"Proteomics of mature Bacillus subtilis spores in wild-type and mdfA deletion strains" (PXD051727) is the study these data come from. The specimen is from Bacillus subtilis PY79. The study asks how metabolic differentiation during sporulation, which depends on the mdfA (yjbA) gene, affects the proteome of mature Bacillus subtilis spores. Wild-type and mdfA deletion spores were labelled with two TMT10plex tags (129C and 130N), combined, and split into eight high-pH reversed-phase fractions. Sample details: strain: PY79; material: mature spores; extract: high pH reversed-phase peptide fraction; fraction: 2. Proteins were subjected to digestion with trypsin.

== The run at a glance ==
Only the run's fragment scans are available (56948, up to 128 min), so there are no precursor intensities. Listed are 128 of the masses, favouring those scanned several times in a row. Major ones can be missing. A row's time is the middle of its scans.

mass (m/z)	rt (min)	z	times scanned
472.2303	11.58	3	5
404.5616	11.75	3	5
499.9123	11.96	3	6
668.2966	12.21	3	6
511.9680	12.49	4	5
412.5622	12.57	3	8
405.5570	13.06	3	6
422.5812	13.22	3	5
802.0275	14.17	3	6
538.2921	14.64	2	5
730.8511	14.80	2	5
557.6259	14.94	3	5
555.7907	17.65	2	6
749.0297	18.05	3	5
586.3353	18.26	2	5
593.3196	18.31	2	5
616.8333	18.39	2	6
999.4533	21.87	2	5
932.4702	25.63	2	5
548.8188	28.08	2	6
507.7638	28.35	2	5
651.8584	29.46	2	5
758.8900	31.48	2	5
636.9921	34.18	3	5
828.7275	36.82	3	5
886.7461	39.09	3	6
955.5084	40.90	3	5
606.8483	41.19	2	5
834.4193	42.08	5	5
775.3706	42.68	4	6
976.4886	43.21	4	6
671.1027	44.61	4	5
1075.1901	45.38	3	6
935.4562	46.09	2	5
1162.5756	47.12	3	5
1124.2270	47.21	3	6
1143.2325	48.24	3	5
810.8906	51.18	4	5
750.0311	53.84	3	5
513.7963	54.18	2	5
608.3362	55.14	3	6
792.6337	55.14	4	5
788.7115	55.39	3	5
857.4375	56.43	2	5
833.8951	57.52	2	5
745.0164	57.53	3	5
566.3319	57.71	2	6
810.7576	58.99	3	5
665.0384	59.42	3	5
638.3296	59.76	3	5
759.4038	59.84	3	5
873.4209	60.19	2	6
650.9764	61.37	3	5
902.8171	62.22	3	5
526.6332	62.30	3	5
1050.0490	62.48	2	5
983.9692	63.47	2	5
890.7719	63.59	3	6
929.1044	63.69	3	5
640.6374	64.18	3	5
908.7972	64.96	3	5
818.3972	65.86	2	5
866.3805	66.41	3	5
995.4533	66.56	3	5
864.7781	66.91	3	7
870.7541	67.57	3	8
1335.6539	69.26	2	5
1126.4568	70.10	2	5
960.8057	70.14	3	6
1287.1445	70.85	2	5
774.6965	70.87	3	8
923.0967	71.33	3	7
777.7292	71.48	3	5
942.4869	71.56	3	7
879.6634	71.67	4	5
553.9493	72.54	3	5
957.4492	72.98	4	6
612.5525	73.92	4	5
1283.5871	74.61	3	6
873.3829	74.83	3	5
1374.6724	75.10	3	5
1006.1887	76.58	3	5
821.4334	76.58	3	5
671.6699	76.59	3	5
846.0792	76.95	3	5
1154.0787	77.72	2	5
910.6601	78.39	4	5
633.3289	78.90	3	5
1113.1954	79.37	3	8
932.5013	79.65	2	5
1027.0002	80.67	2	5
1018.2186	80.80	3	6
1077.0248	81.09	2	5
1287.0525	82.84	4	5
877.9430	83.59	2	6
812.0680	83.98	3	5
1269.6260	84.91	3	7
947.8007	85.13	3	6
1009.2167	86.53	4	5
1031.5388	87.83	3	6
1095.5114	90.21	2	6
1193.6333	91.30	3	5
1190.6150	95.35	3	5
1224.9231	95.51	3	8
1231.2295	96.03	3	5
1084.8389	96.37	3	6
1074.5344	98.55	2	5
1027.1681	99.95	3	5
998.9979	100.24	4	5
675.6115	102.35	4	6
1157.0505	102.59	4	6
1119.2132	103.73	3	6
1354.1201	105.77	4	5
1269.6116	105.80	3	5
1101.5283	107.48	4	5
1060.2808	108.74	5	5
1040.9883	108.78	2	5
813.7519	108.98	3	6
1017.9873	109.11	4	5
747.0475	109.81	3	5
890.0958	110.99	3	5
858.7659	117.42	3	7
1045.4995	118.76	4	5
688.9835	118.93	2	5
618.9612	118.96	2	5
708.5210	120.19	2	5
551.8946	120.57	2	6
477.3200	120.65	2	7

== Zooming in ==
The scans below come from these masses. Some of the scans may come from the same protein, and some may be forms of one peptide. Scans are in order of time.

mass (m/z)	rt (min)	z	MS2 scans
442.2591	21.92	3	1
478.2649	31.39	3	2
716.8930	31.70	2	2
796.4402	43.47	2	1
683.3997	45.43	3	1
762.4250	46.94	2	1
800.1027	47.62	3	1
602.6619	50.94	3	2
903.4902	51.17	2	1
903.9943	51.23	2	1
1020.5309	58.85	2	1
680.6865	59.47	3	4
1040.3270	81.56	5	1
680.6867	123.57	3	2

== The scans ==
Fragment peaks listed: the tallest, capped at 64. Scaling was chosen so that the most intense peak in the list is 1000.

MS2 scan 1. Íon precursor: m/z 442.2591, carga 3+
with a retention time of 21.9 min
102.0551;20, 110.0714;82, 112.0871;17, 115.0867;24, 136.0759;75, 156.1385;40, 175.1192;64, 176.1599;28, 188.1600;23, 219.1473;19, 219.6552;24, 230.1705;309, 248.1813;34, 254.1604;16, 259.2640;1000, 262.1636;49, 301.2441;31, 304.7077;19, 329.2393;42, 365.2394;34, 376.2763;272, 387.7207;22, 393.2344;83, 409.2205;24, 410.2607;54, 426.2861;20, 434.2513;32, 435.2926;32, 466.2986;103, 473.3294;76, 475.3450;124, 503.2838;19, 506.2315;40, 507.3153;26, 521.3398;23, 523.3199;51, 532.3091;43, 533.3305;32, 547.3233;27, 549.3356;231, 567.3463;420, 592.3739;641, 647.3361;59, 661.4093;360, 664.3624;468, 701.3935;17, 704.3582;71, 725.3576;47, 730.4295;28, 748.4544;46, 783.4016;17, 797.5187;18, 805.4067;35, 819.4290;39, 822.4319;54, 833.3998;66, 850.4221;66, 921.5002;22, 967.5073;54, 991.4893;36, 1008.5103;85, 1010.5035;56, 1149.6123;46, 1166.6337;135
Match: (+229.16)-YRDGEVK(+229.16)
Chance of being right: 95%
From: Uncharacterized protein YyaL (yyaL, P37512)
Explained peaks: 102.0551 -> immonium E; 112.0871 -> immonium R-NH3; 136.0759 -> immonium Y; 230.1705 -> intact tag; 365.2394 -> a1; 376.2763 -> y1; 393.2344 -> b1; 475.3450 -> y2; 521.3398 -> a2; 532.3091 -> b2-NH3; 549.3356 -> b2; 647.3361 -> b3-NH3; 661.4093 -> y4; 664.3624 -> b3; 704.3582 -> b4-NH3; 822.4319 -> a5; 833.3998 -> b5-NH3; 850.4221 -> b5

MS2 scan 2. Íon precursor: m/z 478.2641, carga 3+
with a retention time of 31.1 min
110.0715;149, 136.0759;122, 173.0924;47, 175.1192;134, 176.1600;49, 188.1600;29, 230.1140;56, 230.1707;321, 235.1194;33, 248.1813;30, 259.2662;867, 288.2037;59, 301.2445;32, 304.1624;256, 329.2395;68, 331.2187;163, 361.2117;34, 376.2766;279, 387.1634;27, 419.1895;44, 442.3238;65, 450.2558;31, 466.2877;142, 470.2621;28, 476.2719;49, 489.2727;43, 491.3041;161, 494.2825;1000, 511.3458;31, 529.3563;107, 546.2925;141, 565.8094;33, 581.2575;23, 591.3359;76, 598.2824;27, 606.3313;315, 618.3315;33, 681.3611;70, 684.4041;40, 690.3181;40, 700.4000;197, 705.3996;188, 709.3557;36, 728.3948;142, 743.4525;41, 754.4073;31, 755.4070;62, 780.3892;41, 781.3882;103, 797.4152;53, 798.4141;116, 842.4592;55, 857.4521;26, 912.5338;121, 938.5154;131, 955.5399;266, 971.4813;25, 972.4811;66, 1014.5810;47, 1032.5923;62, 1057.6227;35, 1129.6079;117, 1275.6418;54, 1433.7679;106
Match: (+229.16)-TYPHVDDK(+229.16)
Chance of being right: 99%
From: Uncharacterized protein YyaL (yyaL, P37512)
Explained peaks: 110.0715 -> immonium H; 136.0759 -> immonium Y; 230.1707 -> intact tag; 331.2187 -> b1; 376.2766 -> y1; 466.2877 -> a2; 470.2621 -> y6(2+); 476.2719 -> b2-H2O; 491.3041 -> y2; 494.2825 -> b2; 591.3359 -> b3; 606.3313 -> y3; 700.4000 -> a4; 705.3996 -> y4; 728.3948 -> b4; 842.4592 -> y5

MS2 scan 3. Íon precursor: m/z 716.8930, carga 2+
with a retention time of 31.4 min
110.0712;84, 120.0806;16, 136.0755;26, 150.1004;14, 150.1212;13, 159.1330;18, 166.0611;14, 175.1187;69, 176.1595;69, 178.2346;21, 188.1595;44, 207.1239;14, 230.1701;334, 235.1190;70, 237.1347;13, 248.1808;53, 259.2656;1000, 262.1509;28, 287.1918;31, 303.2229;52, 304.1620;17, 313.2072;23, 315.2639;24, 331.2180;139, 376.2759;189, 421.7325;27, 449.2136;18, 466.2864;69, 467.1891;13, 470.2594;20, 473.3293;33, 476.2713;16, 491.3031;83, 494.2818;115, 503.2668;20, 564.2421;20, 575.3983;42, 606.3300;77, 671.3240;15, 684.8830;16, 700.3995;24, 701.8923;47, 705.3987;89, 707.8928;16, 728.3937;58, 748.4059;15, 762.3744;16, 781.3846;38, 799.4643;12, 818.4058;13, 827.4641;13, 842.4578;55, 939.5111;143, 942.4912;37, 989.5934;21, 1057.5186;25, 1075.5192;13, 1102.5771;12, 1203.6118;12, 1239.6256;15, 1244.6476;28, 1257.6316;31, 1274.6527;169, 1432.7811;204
Same neutral mass as scan 2, at another charge and at about the same time. Recurring here: scan 2's b2, b4, y1, y2, y3, y4, y5 and y6(2+).
Match: (+229.16)-TYPHVDDK(+229.16)
Chance of being right: 99%
From: Uncharacterized protein YyaL (yyaL, P37512)
Explained peaks: 110.0712 -> immonium H; 136.0755 -> immonium Y; 230.1701 -> intact tag; 303.2229 -> a1; 331.2180 -> b1; 376.2759 -> y1; 421.7325 -> y5(2+); 449.2136 -> internal-PHVD; 466.2864 -> a2; 467.1891 -> internal-HVDD; 470.2594 -> y6(2+); 476.2713 -> b2-H2O; 491.3031 -> y2; 494.2818 -> b2; 564.2421 -> internal-PHVDD; 606.3300 -> y3; 700.3995 -> a4; 705.3987 -> y4; 707.8928 -> precursor-H2O(2+); 728.3937 -> b4; 799.4643 -> a5; 827.4641 -> b5; 842.4578 -> y5; 939.5111 -> y6; 942.4912 -> b6; 1057.5186 -> b7; 1102.5771 -> y7; 1432.7811 -> precursor

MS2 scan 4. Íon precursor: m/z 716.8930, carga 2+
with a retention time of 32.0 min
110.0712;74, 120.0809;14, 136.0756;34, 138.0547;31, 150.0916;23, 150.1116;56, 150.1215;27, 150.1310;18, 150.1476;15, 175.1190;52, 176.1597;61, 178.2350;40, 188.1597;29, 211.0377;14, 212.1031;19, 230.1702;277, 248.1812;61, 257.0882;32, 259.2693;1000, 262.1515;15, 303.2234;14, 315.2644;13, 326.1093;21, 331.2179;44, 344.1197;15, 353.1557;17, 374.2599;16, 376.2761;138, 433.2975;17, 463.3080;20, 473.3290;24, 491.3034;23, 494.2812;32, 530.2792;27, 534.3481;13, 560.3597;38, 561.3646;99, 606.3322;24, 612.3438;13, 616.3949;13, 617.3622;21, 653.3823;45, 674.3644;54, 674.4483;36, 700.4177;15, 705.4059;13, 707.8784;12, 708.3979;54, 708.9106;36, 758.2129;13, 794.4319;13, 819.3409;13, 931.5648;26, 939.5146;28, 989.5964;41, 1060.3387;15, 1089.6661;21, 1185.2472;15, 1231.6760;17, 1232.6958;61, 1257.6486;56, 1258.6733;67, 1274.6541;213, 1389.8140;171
The same precursor as scan 3. Shared peaks include that scan's b1, b2, y1, y2, y3, y4 and y6.
Match: (+229.16)-TYPHVDDK(+229.16)
Chance of being right: 90%
From: Uncharacterized protein YyaL (yyaL, P37512)
Explained peaks: 110.0712 -> immonium H; 136.0756 -> immonium Y; 230.1702 -> intact tag; 303.2234 -> a1; 331.2179 -> b1; 376.2761 -> y1; 491.3034 -> y2; 494.2812 -> b2; 606.3322 -> y3; 705.4059 -> y4; 939.5146 -> y6

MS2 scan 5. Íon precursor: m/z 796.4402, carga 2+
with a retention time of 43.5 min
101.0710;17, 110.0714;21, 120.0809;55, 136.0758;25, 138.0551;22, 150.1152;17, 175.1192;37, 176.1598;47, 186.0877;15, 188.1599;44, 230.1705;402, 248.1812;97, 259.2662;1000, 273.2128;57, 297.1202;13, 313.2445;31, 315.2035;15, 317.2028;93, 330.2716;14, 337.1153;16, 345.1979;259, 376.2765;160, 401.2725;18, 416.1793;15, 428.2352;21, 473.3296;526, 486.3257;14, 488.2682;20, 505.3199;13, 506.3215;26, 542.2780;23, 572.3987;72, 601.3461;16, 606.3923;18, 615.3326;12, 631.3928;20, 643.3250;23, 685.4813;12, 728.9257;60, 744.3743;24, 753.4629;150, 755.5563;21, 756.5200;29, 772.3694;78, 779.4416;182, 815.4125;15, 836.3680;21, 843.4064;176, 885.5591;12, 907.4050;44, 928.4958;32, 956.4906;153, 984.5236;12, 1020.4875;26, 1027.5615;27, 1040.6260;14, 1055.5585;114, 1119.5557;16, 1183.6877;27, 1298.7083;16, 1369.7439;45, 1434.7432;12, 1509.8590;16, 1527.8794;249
Match: (+229.16)-N(+0.98)M(+15.99)NTEAIVPK(+229.16)
Chance of being right: 99%
From: L-asparaginase 1 (ansA, P26900)
Explained peaks: 230.1705 -> intact tag; 317.2028 -> a1; 345.1979 -> b1; 376.2765 -> y1; 416.1793 -> internal-NTEA; 428.2352 -> b2-CH4SO; 473.3296 -> y2; 542.2780 -> b3-CH4SO; 572.3987 -> y3; 643.3250 -> b4-CH4SO; 685.4813 -> y4; 756.5200 -> y5; 772.3694 -> b5-CH4SO; 836.3680 -> b5; 843.4064 -> b6-CH4SO; 885.5591 -> y6; 907.4050 -> b6; 956.4906 -> b7-CH4SO; 1020.4875 -> b7; 1055.5585 -> b8-CH4SO; 1119.5557 -> b8; 1183.6877 -> y9-CH4SO

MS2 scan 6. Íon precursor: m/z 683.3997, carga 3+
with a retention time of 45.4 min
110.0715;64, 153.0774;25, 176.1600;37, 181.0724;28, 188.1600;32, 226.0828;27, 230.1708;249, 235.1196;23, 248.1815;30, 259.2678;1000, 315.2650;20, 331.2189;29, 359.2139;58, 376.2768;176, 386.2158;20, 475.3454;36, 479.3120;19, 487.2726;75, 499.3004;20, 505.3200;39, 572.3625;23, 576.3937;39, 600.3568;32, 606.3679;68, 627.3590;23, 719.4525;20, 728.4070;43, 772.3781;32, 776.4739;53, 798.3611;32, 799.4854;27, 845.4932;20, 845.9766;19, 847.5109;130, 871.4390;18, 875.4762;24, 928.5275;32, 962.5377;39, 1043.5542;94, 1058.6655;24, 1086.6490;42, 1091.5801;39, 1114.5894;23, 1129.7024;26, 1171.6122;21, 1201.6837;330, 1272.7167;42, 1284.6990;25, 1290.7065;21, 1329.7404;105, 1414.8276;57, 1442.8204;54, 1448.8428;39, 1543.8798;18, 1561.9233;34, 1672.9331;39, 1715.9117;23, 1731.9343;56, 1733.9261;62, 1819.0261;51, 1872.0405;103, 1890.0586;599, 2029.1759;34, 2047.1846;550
Match: (+229.16)-EQIK(+229.16)EDAGLTEK(+229.16)
Chance of being right: 99%
From: Uncharacterized protein YyaL (yyaL, P37512)
Explained peaks: 230.1708 -> intact tag; 331.2189 -> a1; 359.2139 -> b1; 376.2768 -> y1; 479.3120 -> b4(2+); 487.2726 -> b2; 505.3200 -> y2; 572.3625 -> a3; 600.3568 -> b3; 606.3679 -> y3; 719.4525 -> y4; 776.4739 -> y5; 845.4932 -> y11(2+); 847.5109 -> y6; 962.5377 -> y7; 1058.6655 -> a5; 1086.6490 -> b5; 1091.5801 -> y8; 1201.6837 -> b6; 1272.7167 -> b7; 1329.7404 -> b8; 1414.8276 -> a9; 1442.8204 -> b9; 1448.8428 -> y9; 1543.8798 -> b10; 1561.9233 -> y10; 1672.9331 -> b11

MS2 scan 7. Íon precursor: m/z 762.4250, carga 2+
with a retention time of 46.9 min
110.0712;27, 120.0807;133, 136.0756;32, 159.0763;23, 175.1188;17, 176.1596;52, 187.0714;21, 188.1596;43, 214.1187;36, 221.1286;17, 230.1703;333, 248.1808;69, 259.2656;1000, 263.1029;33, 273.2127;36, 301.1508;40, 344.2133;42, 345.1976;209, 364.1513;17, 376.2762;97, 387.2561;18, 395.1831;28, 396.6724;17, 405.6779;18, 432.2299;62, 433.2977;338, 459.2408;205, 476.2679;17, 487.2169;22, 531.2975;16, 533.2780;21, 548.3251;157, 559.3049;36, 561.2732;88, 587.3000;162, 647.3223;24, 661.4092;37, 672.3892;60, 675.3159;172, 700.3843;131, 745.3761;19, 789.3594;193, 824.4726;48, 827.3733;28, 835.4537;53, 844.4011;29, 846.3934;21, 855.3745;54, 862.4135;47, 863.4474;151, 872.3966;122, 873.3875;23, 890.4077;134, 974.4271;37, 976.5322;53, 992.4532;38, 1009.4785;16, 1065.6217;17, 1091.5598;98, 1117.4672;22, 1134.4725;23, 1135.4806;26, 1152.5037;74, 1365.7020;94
Match: (+229.16)-NDQLYIN(+0.98)GK(+229.16)
Chance of being right: 99%
From: Signal peptidase I S (sipS, P28628)
Explained peaks: 136.0756 -> immonium Y; 230.1703 -> intact tag; 344.2133 -> b1; 376.2762 -> y1; 433.2977 -> y2; 459.2408 -> b2; 531.2975 -> y3-NH3; 548.3251 -> y3; 559.3049 -> a3; 587.3000 -> b3; 661.4092 -> y4; 672.3892 -> a4; 700.3843 -> b4; 824.4726 -> y5; 835.4537 -> a5; 863.4474 -> b5; 976.5322 -> b6; 1065.6217 -> y7; 1091.5598 -> b7

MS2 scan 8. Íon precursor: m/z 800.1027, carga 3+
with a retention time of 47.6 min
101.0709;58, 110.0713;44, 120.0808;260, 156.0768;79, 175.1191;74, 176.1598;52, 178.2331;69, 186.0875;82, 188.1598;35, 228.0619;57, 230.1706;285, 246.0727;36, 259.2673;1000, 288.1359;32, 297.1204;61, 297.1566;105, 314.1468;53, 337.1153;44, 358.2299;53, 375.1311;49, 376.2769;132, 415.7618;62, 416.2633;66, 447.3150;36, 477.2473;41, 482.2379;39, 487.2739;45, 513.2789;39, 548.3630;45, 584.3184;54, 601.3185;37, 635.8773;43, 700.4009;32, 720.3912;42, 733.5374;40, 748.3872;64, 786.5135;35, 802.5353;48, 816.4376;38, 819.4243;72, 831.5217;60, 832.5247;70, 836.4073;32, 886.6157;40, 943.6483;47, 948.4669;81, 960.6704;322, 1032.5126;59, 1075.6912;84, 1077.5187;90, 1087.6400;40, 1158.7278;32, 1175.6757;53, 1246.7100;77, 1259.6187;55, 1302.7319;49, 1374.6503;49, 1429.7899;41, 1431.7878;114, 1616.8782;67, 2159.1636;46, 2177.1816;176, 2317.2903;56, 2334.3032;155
Match: (+229.16)-QENFAEEVM(+15.99)N(+0.98)QVK(+229.16)K(+229.16)
Chance of being right: 90%
From: Elongation factor Ts (tsf, P80700)
Explained peaks: 101.0709 -> immonium Q; 120.0808 -> immonium F; 230.1706 -> intact tag; 358.2299 -> b1; 376.2769 -> y1; 487.2739 -> b2; 601.3185 -> b3; 720.3912 -> a4; 733.5374 -> y2; 748.3872 -> b4; 819.4243 -> b5; 943.6483 -> y4-NH3; 948.4669 -> b6; 960.6704 -> y4; 1075.6912 -> y5; 1077.5187 -> b7; 1158.7278 -> y6-CH4SO; 1259.6187 -> b9-CH4SO; 1374.6503 -> b10-CH4SO

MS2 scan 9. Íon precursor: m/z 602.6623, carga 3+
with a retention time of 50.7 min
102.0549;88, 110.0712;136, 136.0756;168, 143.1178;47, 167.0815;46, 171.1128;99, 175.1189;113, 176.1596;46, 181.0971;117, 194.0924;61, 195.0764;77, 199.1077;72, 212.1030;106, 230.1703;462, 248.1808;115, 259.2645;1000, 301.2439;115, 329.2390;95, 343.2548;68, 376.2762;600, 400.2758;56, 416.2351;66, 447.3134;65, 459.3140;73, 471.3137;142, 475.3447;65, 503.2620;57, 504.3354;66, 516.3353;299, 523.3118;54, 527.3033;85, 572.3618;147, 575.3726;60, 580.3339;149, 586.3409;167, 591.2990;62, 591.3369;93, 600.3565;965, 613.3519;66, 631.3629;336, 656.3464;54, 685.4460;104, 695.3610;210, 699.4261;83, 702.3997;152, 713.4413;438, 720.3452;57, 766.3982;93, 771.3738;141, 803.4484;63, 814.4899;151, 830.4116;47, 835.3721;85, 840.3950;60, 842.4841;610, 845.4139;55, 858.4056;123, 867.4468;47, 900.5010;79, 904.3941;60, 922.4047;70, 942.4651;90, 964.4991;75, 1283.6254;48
Match: (+229.16)-LGAEIEPTADGM(+15.99)K(+229.16)
Chance of being right: 99%
From: 3-phosphoshikimate 1-carboxyvinyltransferase (aroA, P20691)
Explained peaks: 102.0549 -> immonium E; 230.1703 -> intact tag; 343.2548 -> b1; 376.2762 -> y1; 400.2758 -> b2; 459.3140 -> y2-CH4SO; 471.3137 -> b3; 516.3353 -> y3-CH4SO; 523.3118 -> y2; 572.3618 -> a4; 580.3339 -> y3; 600.3565 -> b4; 631.3629 -> y4-CH4SO; 685.4460 -> a5; 695.3610 -> y4; 702.3997 -> y5-CH4SO; 713.4413 -> b5; 766.3982 -> y5; 803.4484 -> y6-CH4SO; 814.4899 -> a6; 842.4841 -> b6; 867.4468 -> y6; 900.5010 -> y7-CH4SO; 964.4991 -> y7

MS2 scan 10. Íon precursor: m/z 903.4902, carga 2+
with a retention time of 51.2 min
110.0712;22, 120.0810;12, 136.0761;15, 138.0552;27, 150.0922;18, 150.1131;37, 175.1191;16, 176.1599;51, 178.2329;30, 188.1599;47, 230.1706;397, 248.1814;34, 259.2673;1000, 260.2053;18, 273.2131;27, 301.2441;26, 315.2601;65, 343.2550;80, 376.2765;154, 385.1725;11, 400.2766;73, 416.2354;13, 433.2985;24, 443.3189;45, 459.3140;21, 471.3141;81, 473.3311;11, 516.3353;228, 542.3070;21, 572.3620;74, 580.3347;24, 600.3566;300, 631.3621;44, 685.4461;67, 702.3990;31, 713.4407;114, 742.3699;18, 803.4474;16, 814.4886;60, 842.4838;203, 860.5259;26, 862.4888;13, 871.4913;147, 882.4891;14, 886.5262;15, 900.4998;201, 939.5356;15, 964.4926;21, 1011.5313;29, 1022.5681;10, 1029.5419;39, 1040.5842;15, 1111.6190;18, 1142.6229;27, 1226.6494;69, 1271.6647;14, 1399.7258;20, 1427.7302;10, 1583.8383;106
Same neutral mass as scan 9, at another charge. Recurring here: scan 9's b2, b3, b4, b5, b6, y1, y3 and y7.
Match: (+229.16)-LGAEIEPTADGM(+15.99)K(+229.16)
Chance of being right: 99%
From: 3-phosphoshikimate 1-carboxyvinyltransferase (aroA, P20691)
Explained peaks: 230.1706 -> intact tag; 315.2601 -> a1; 343.2550 -> b1; 376.2765 -> y1; 385.1725 -> internal-PTAD; 400.2766 -> b2; 443.3189 -> a3; 459.3140 -> y2-CH4SO; 471.3141 -> b3; 516.3353 -> y3-CH4SO; 572.3620 -> a4; 580.3347 -> y3; 600.3566 -> b4; 631.3621 -> y4-CH4SO; 685.4461 -> a5; 702.3990 -> y5-CH4SO; 713.4407 -> b5; 803.4474 -> y6-CH4SO; 814.4886 -> a6; 842.4838 -> b6; 871.4913 -> precursor-CH4SO(2+); 900.4998 -> y7-CH4SO; 939.5356 -> b7; 964.4926 -> y7; 1022.5681 -> b8-H2O; 1029.5419 -> y8-CH4SO; 1040.5842 -> b8; 1111.6190 -> b9; 1142.6229 -> y9-CH4SO; 1226.6494 -> b10; 1271.6647 -> y10-CH4SO; 1399.7258 -> y12-CH4SO

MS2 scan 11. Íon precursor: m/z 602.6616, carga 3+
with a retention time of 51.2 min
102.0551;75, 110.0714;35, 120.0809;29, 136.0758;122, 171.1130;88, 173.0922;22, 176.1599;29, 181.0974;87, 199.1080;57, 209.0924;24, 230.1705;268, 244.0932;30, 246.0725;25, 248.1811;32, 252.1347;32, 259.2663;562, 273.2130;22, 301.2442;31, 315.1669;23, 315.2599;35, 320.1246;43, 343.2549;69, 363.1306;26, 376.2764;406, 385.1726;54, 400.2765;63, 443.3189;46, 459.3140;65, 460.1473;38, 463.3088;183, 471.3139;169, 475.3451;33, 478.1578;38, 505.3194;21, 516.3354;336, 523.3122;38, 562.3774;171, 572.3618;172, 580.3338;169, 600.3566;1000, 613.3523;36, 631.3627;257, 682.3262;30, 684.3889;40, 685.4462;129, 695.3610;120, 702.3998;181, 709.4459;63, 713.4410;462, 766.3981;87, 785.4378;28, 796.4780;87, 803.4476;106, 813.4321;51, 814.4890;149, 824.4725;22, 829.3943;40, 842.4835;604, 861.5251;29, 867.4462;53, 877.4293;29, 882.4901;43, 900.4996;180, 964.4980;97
The same precursor as scan 9. Recurring here: scan 9's b6, y1, y2, y3, y4, y5, y6 and y7.
Match: (+229.16)-LGAEIEPTADGM(+15.99)K(+229.16)
Chance of being right: 99%
From: 3-phosphoshikimate 1-carboxyvinyltransferase (aroA, P20691)
Explained peaks: 102.0551 -> immonium E; 171.1130 -> internal-PT-CO; 173.0922 -> internal-TA; 181.0974 -> internal-PT-H2O; 199.1080 -> internal-PT; 230.1705 -> intact tag; 244.0932 -> internal-ADG; 315.2599 -> a1; 343.2549 -> b1; 376.2764 -> y1; 385.1726 -> internal-PTAD; 400.2765 -> b2; 443.3189 -> a3; 459.3140 -> y2-CH4SO; 471.3139 -> b3; 516.3354 -> y3-CH4SO; 523.3122 -> y2; 572.3618 -> a4; 580.3338 -> y3; 600.3566 -> b4; 631.3627 -> y4-CH4SO; 685.4462 -> a5; 695.3610 -> y4; 702.3998 -> y5-CH4SO; 713.4410 -> b5; 766.3981 -> y5; 803.4476 -> y6-CH4SO; 814.4890 -> a6; 824.4725 -> b6-H2O; 842.4835 -> b6; 867.4462 -> y6; 900.4996 -> y7-CH4SO; 964.4980 -> y7

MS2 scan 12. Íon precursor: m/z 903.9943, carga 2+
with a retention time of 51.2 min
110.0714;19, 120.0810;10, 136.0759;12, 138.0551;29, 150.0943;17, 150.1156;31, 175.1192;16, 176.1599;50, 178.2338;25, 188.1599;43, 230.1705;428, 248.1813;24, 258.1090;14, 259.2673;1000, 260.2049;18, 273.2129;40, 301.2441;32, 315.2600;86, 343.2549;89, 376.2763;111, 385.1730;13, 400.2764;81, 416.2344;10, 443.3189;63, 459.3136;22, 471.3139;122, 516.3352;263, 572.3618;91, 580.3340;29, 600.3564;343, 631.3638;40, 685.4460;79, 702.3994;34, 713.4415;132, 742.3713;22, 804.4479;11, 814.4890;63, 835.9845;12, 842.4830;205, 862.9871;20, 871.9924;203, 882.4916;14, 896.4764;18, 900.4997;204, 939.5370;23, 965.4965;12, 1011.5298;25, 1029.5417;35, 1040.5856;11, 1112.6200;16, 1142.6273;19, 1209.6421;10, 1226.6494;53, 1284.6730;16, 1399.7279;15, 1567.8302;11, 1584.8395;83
Match: (+229.16)-LGAEIEPTADGM(+15.99)K(+229.16) as its M+1 isotope
Chance of being right: 99%
From: 3-phosphoshikimate 1-carboxyvinyltransferase (aroA, P20691)
Explained peaks: 230.1705 -> intact tag; 258.1090 -> internal-GAE; 315.2600 -> a1; 343.2549 -> b1; 376.2763 -> y1; 385.1730 -> internal-PTAD; 400.2764 -> b2; 443.3189 -> a3; 459.3136 -> y2-CH4SO; 471.3139 -> b3; 516.3352 -> y3-CH4SO; 572.3618 -> a4; 580.3340 -> y3; 600.3564 -> b4; 631.3638 -> y4-CH4SO; 685.4460 -> a5; 702.3994 -> y5-CH4SO; 713.4415 -> b5; 814.4890 -> a6; 842.4830 -> b6; 900.4997 -> y7-CH4SO; 939.5370 -> b7; 1029.5417 -> y8-CH4SO; 1040.5856 -> b8; 1142.6273 -> y9-CH4SO; 1226.6494 -> b10; 1399.7279 -> y12-CH4SO

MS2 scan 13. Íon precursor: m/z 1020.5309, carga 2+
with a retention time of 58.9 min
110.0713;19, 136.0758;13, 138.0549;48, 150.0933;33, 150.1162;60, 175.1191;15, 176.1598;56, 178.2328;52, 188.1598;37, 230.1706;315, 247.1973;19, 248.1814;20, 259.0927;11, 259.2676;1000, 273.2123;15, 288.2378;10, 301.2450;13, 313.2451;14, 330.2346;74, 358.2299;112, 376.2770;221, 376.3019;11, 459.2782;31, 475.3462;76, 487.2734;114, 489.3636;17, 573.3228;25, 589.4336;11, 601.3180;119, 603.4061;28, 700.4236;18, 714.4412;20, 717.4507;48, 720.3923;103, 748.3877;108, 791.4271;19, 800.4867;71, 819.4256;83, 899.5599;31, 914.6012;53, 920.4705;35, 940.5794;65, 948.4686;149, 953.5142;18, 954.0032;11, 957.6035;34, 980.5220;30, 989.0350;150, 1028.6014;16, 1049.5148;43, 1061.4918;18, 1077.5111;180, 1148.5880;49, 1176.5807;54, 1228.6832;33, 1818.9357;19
Compared with scan 8, this peptide measures about 358.24 Da lighter. Recurring here: scan 8's b1, b2, b3, b4, b5, b6, b7 and y1. Moved by the same mass: scan 8's y5 to 717.4507 (y4 here).
Match: (+229.16)-QENFAEEVM(+15.99)NQVK(+229.16)
Chance of being right: 99%
From: Elongation factor Ts (tsf, P80700)
Explained peaks: 230.1706 -> intact tag; 330.2346 -> a1; 358.2299 -> b1; 376.2770 -> y1; 459.2782 -> a2; 475.3462 -> y2; 487.2734 -> b2; 573.3228 -> a3; 601.3180 -> b3; 603.4061 -> y3; 700.4236 -> y4-NH3; 717.4507 -> y4; 720.3923 -> a4; 748.3877 -> b4; 791.4271 -> a5; 800.4867 -> y5-CH4SO; 819.4256 -> b5; 899.5599 -> y6-CH4SO; 920.4705 -> a6; 948.4686 -> b6; 1028.6014 -> y7-CH4SO; 1049.5148 -> a7; 1077.5111 -> b7; 1148.5880 -> a8; 1176.5807 -> b8; 1228.6832 -> y9-CH4SO

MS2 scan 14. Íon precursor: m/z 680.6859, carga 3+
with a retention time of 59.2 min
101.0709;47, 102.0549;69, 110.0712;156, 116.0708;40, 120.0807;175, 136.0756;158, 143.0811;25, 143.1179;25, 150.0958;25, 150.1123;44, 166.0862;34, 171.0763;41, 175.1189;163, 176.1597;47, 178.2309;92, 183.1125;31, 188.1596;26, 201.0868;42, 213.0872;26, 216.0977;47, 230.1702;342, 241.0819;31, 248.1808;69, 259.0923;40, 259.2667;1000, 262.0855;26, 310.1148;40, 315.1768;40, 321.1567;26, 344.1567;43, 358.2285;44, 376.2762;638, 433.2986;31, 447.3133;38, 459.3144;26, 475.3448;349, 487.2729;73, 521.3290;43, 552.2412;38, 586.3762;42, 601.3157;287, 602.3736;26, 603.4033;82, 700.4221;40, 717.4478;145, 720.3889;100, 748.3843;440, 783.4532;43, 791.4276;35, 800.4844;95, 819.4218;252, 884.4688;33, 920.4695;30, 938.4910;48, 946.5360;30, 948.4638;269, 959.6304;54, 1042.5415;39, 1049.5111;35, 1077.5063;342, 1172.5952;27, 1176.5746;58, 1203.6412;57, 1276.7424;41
Same neutral mass as scan 13, at another charge and at about the same time. The peaks in common include scan 13's b5, b6, b7, b8, y1, y2, y3 and y4.
Match: (+229.16)-QENFAEEVM(+15.99)NQVK(+229.16)
Chance of being right: 99%
From: Elongation factor Ts (tsf, P80700)
Explained peaks: 101.0709 -> immonium Q; 102.0549 -> immonium E; 120.0807 -> immonium F; 201.0868 -> internal-AE; 230.1702 -> intact tag; 241.0819 -> internal-EE-H2O; 259.0923 -> internal-EE; 262.0855 -> internal-M(+15.99)N; 358.2285 -> b1; 376.2762 -> y1; 475.3448 -> y2; 487.2729 -> b2; 586.3762 -> y3-NH3; 601.3157 -> b3; 603.4033 -> y3; 700.4221 -> y4-NH3; 717.4478 -> y4; 720.3889 -> a4; 748.3843 -> b4; 791.4276 -> a5; 800.4844 -> y5-CH4SO; 819.4218 -> b5; 920.4695 -> a6; 948.4638 -> b6; 1049.5111 -> a7; 1077.5063 -> b7; 1176.5746 -> b8

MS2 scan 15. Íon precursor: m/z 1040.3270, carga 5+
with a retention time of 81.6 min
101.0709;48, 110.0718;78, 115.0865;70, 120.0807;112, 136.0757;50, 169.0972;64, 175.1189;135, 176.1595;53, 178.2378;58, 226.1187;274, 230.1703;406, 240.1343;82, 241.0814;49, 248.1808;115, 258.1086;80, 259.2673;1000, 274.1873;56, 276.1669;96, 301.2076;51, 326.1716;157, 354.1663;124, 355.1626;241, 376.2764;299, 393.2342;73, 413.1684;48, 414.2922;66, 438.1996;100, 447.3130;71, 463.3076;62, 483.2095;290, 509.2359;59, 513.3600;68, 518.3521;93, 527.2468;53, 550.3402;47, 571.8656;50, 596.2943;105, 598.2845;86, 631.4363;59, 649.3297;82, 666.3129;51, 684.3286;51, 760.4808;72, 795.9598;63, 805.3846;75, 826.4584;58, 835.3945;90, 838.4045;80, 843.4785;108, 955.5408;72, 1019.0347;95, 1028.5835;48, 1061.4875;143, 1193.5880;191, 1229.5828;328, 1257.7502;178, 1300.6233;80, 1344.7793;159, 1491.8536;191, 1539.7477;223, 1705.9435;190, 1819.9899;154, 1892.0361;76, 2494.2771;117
Match: unassigned

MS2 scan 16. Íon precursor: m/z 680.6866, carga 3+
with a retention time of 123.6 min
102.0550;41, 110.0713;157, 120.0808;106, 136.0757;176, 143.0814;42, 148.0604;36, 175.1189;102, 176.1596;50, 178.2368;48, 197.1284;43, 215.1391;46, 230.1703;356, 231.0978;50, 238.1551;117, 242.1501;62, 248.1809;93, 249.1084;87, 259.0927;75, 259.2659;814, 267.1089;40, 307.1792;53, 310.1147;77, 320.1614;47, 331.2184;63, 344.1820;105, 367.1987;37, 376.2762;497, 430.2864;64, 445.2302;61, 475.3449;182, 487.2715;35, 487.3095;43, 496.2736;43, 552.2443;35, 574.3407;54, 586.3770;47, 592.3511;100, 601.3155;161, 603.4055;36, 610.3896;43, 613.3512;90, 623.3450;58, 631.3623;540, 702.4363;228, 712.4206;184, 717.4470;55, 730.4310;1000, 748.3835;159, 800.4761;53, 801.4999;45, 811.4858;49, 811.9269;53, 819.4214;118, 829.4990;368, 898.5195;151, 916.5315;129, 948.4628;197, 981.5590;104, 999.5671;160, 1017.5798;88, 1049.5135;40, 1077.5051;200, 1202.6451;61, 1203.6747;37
The same precursor as scan 14, but 64 min later. Recurring here: that scan's b4, b5, b6, b7, y1, y2, y3 and y4.
Match: (+229.16)-QENFAEEVM(+15.99)NQVK(+229.16)
Chance of being right: 99%
From: Elongation factor Ts (tsf, P80700)
Explained peaks: 102.0550 -> immonium E; 120.0808 -> immonium F; 230.1703 -> intact tag; 376.2762 -> y1; 475.3449 -> y2; 487.2715 -> b2; 586.3770 -> y3-NH3; 601.3155 -> b3; 603.4055 -> y3; 717.4470 -> y4; 748.3835 -> b4; 819.4214 -> b5; 948.4628 -> b6; 1049.5135 -> a7; 1077.5051 -> b7

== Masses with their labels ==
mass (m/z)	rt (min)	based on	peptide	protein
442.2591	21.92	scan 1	(+229.16)-YRDGEVK(+229.16)	yyaL
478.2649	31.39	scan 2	(+229.16)-TYPHVDDK(+229.16)	yyaL
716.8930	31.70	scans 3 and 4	(+229.16)-TYPHVDDK(+229.16)	yyaL
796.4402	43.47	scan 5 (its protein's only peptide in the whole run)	(+229.16)-N(+0.98)M(+15.99)NTEAIVPK(+229.16)	ansA (rests on one peptide)
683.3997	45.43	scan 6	(+229.16)-EQIK(+229.16)EDAGLTEK(+229.16)	yyaL
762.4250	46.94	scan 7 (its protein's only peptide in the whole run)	(+229.16)-NDQLYIN(+0.98)GK(+229.16)	sipS (rests on one peptide)
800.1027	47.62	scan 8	(+229.16)-QENFAEEVM(+15.99)N(+0.98)QVK(+229.16)K(+229.16)	tsf
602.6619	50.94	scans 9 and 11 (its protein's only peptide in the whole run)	(+229.16)-LGAEIEPTADGM(+15.99)K(+229.16)	aroA (rests on one peptide)
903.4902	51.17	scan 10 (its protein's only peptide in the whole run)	(+229.16)-LGAEIEPTADGM(+15.99)K(+229.16)	aroA (rests on one peptide)
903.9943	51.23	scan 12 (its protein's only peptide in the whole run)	(+229.16)-LGAEIEPTADGM(+15.99)K(+229.16) as its M+1 isotope	aroA (rests on one peptide)
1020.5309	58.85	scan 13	(+229.16)-QENFAEEVM(+15.99)NQVK(+229.16)	tsf
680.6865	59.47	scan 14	(+229.16)-QENFAEEVM(+15.99)NQVK(+229.16)	tsf
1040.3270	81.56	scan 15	unlabelled	-
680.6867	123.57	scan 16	(+229.16)-QENFAEEVM(+15.99)NQVK(+229.16)	tsf

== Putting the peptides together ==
- Scans 1, 2, 3, 4 and 6: 3 peptides of Uncharacterized protein YyaL (yyaL, P37512). These scans cover residues 377-388, 409-416 and 466-472 of its 689 residues.
- Scans 8, 13, 14 and 16: 2 peptides of Elongation factor Ts (tsf, P80700). These scans cover residues 280-293 of its 293 residues.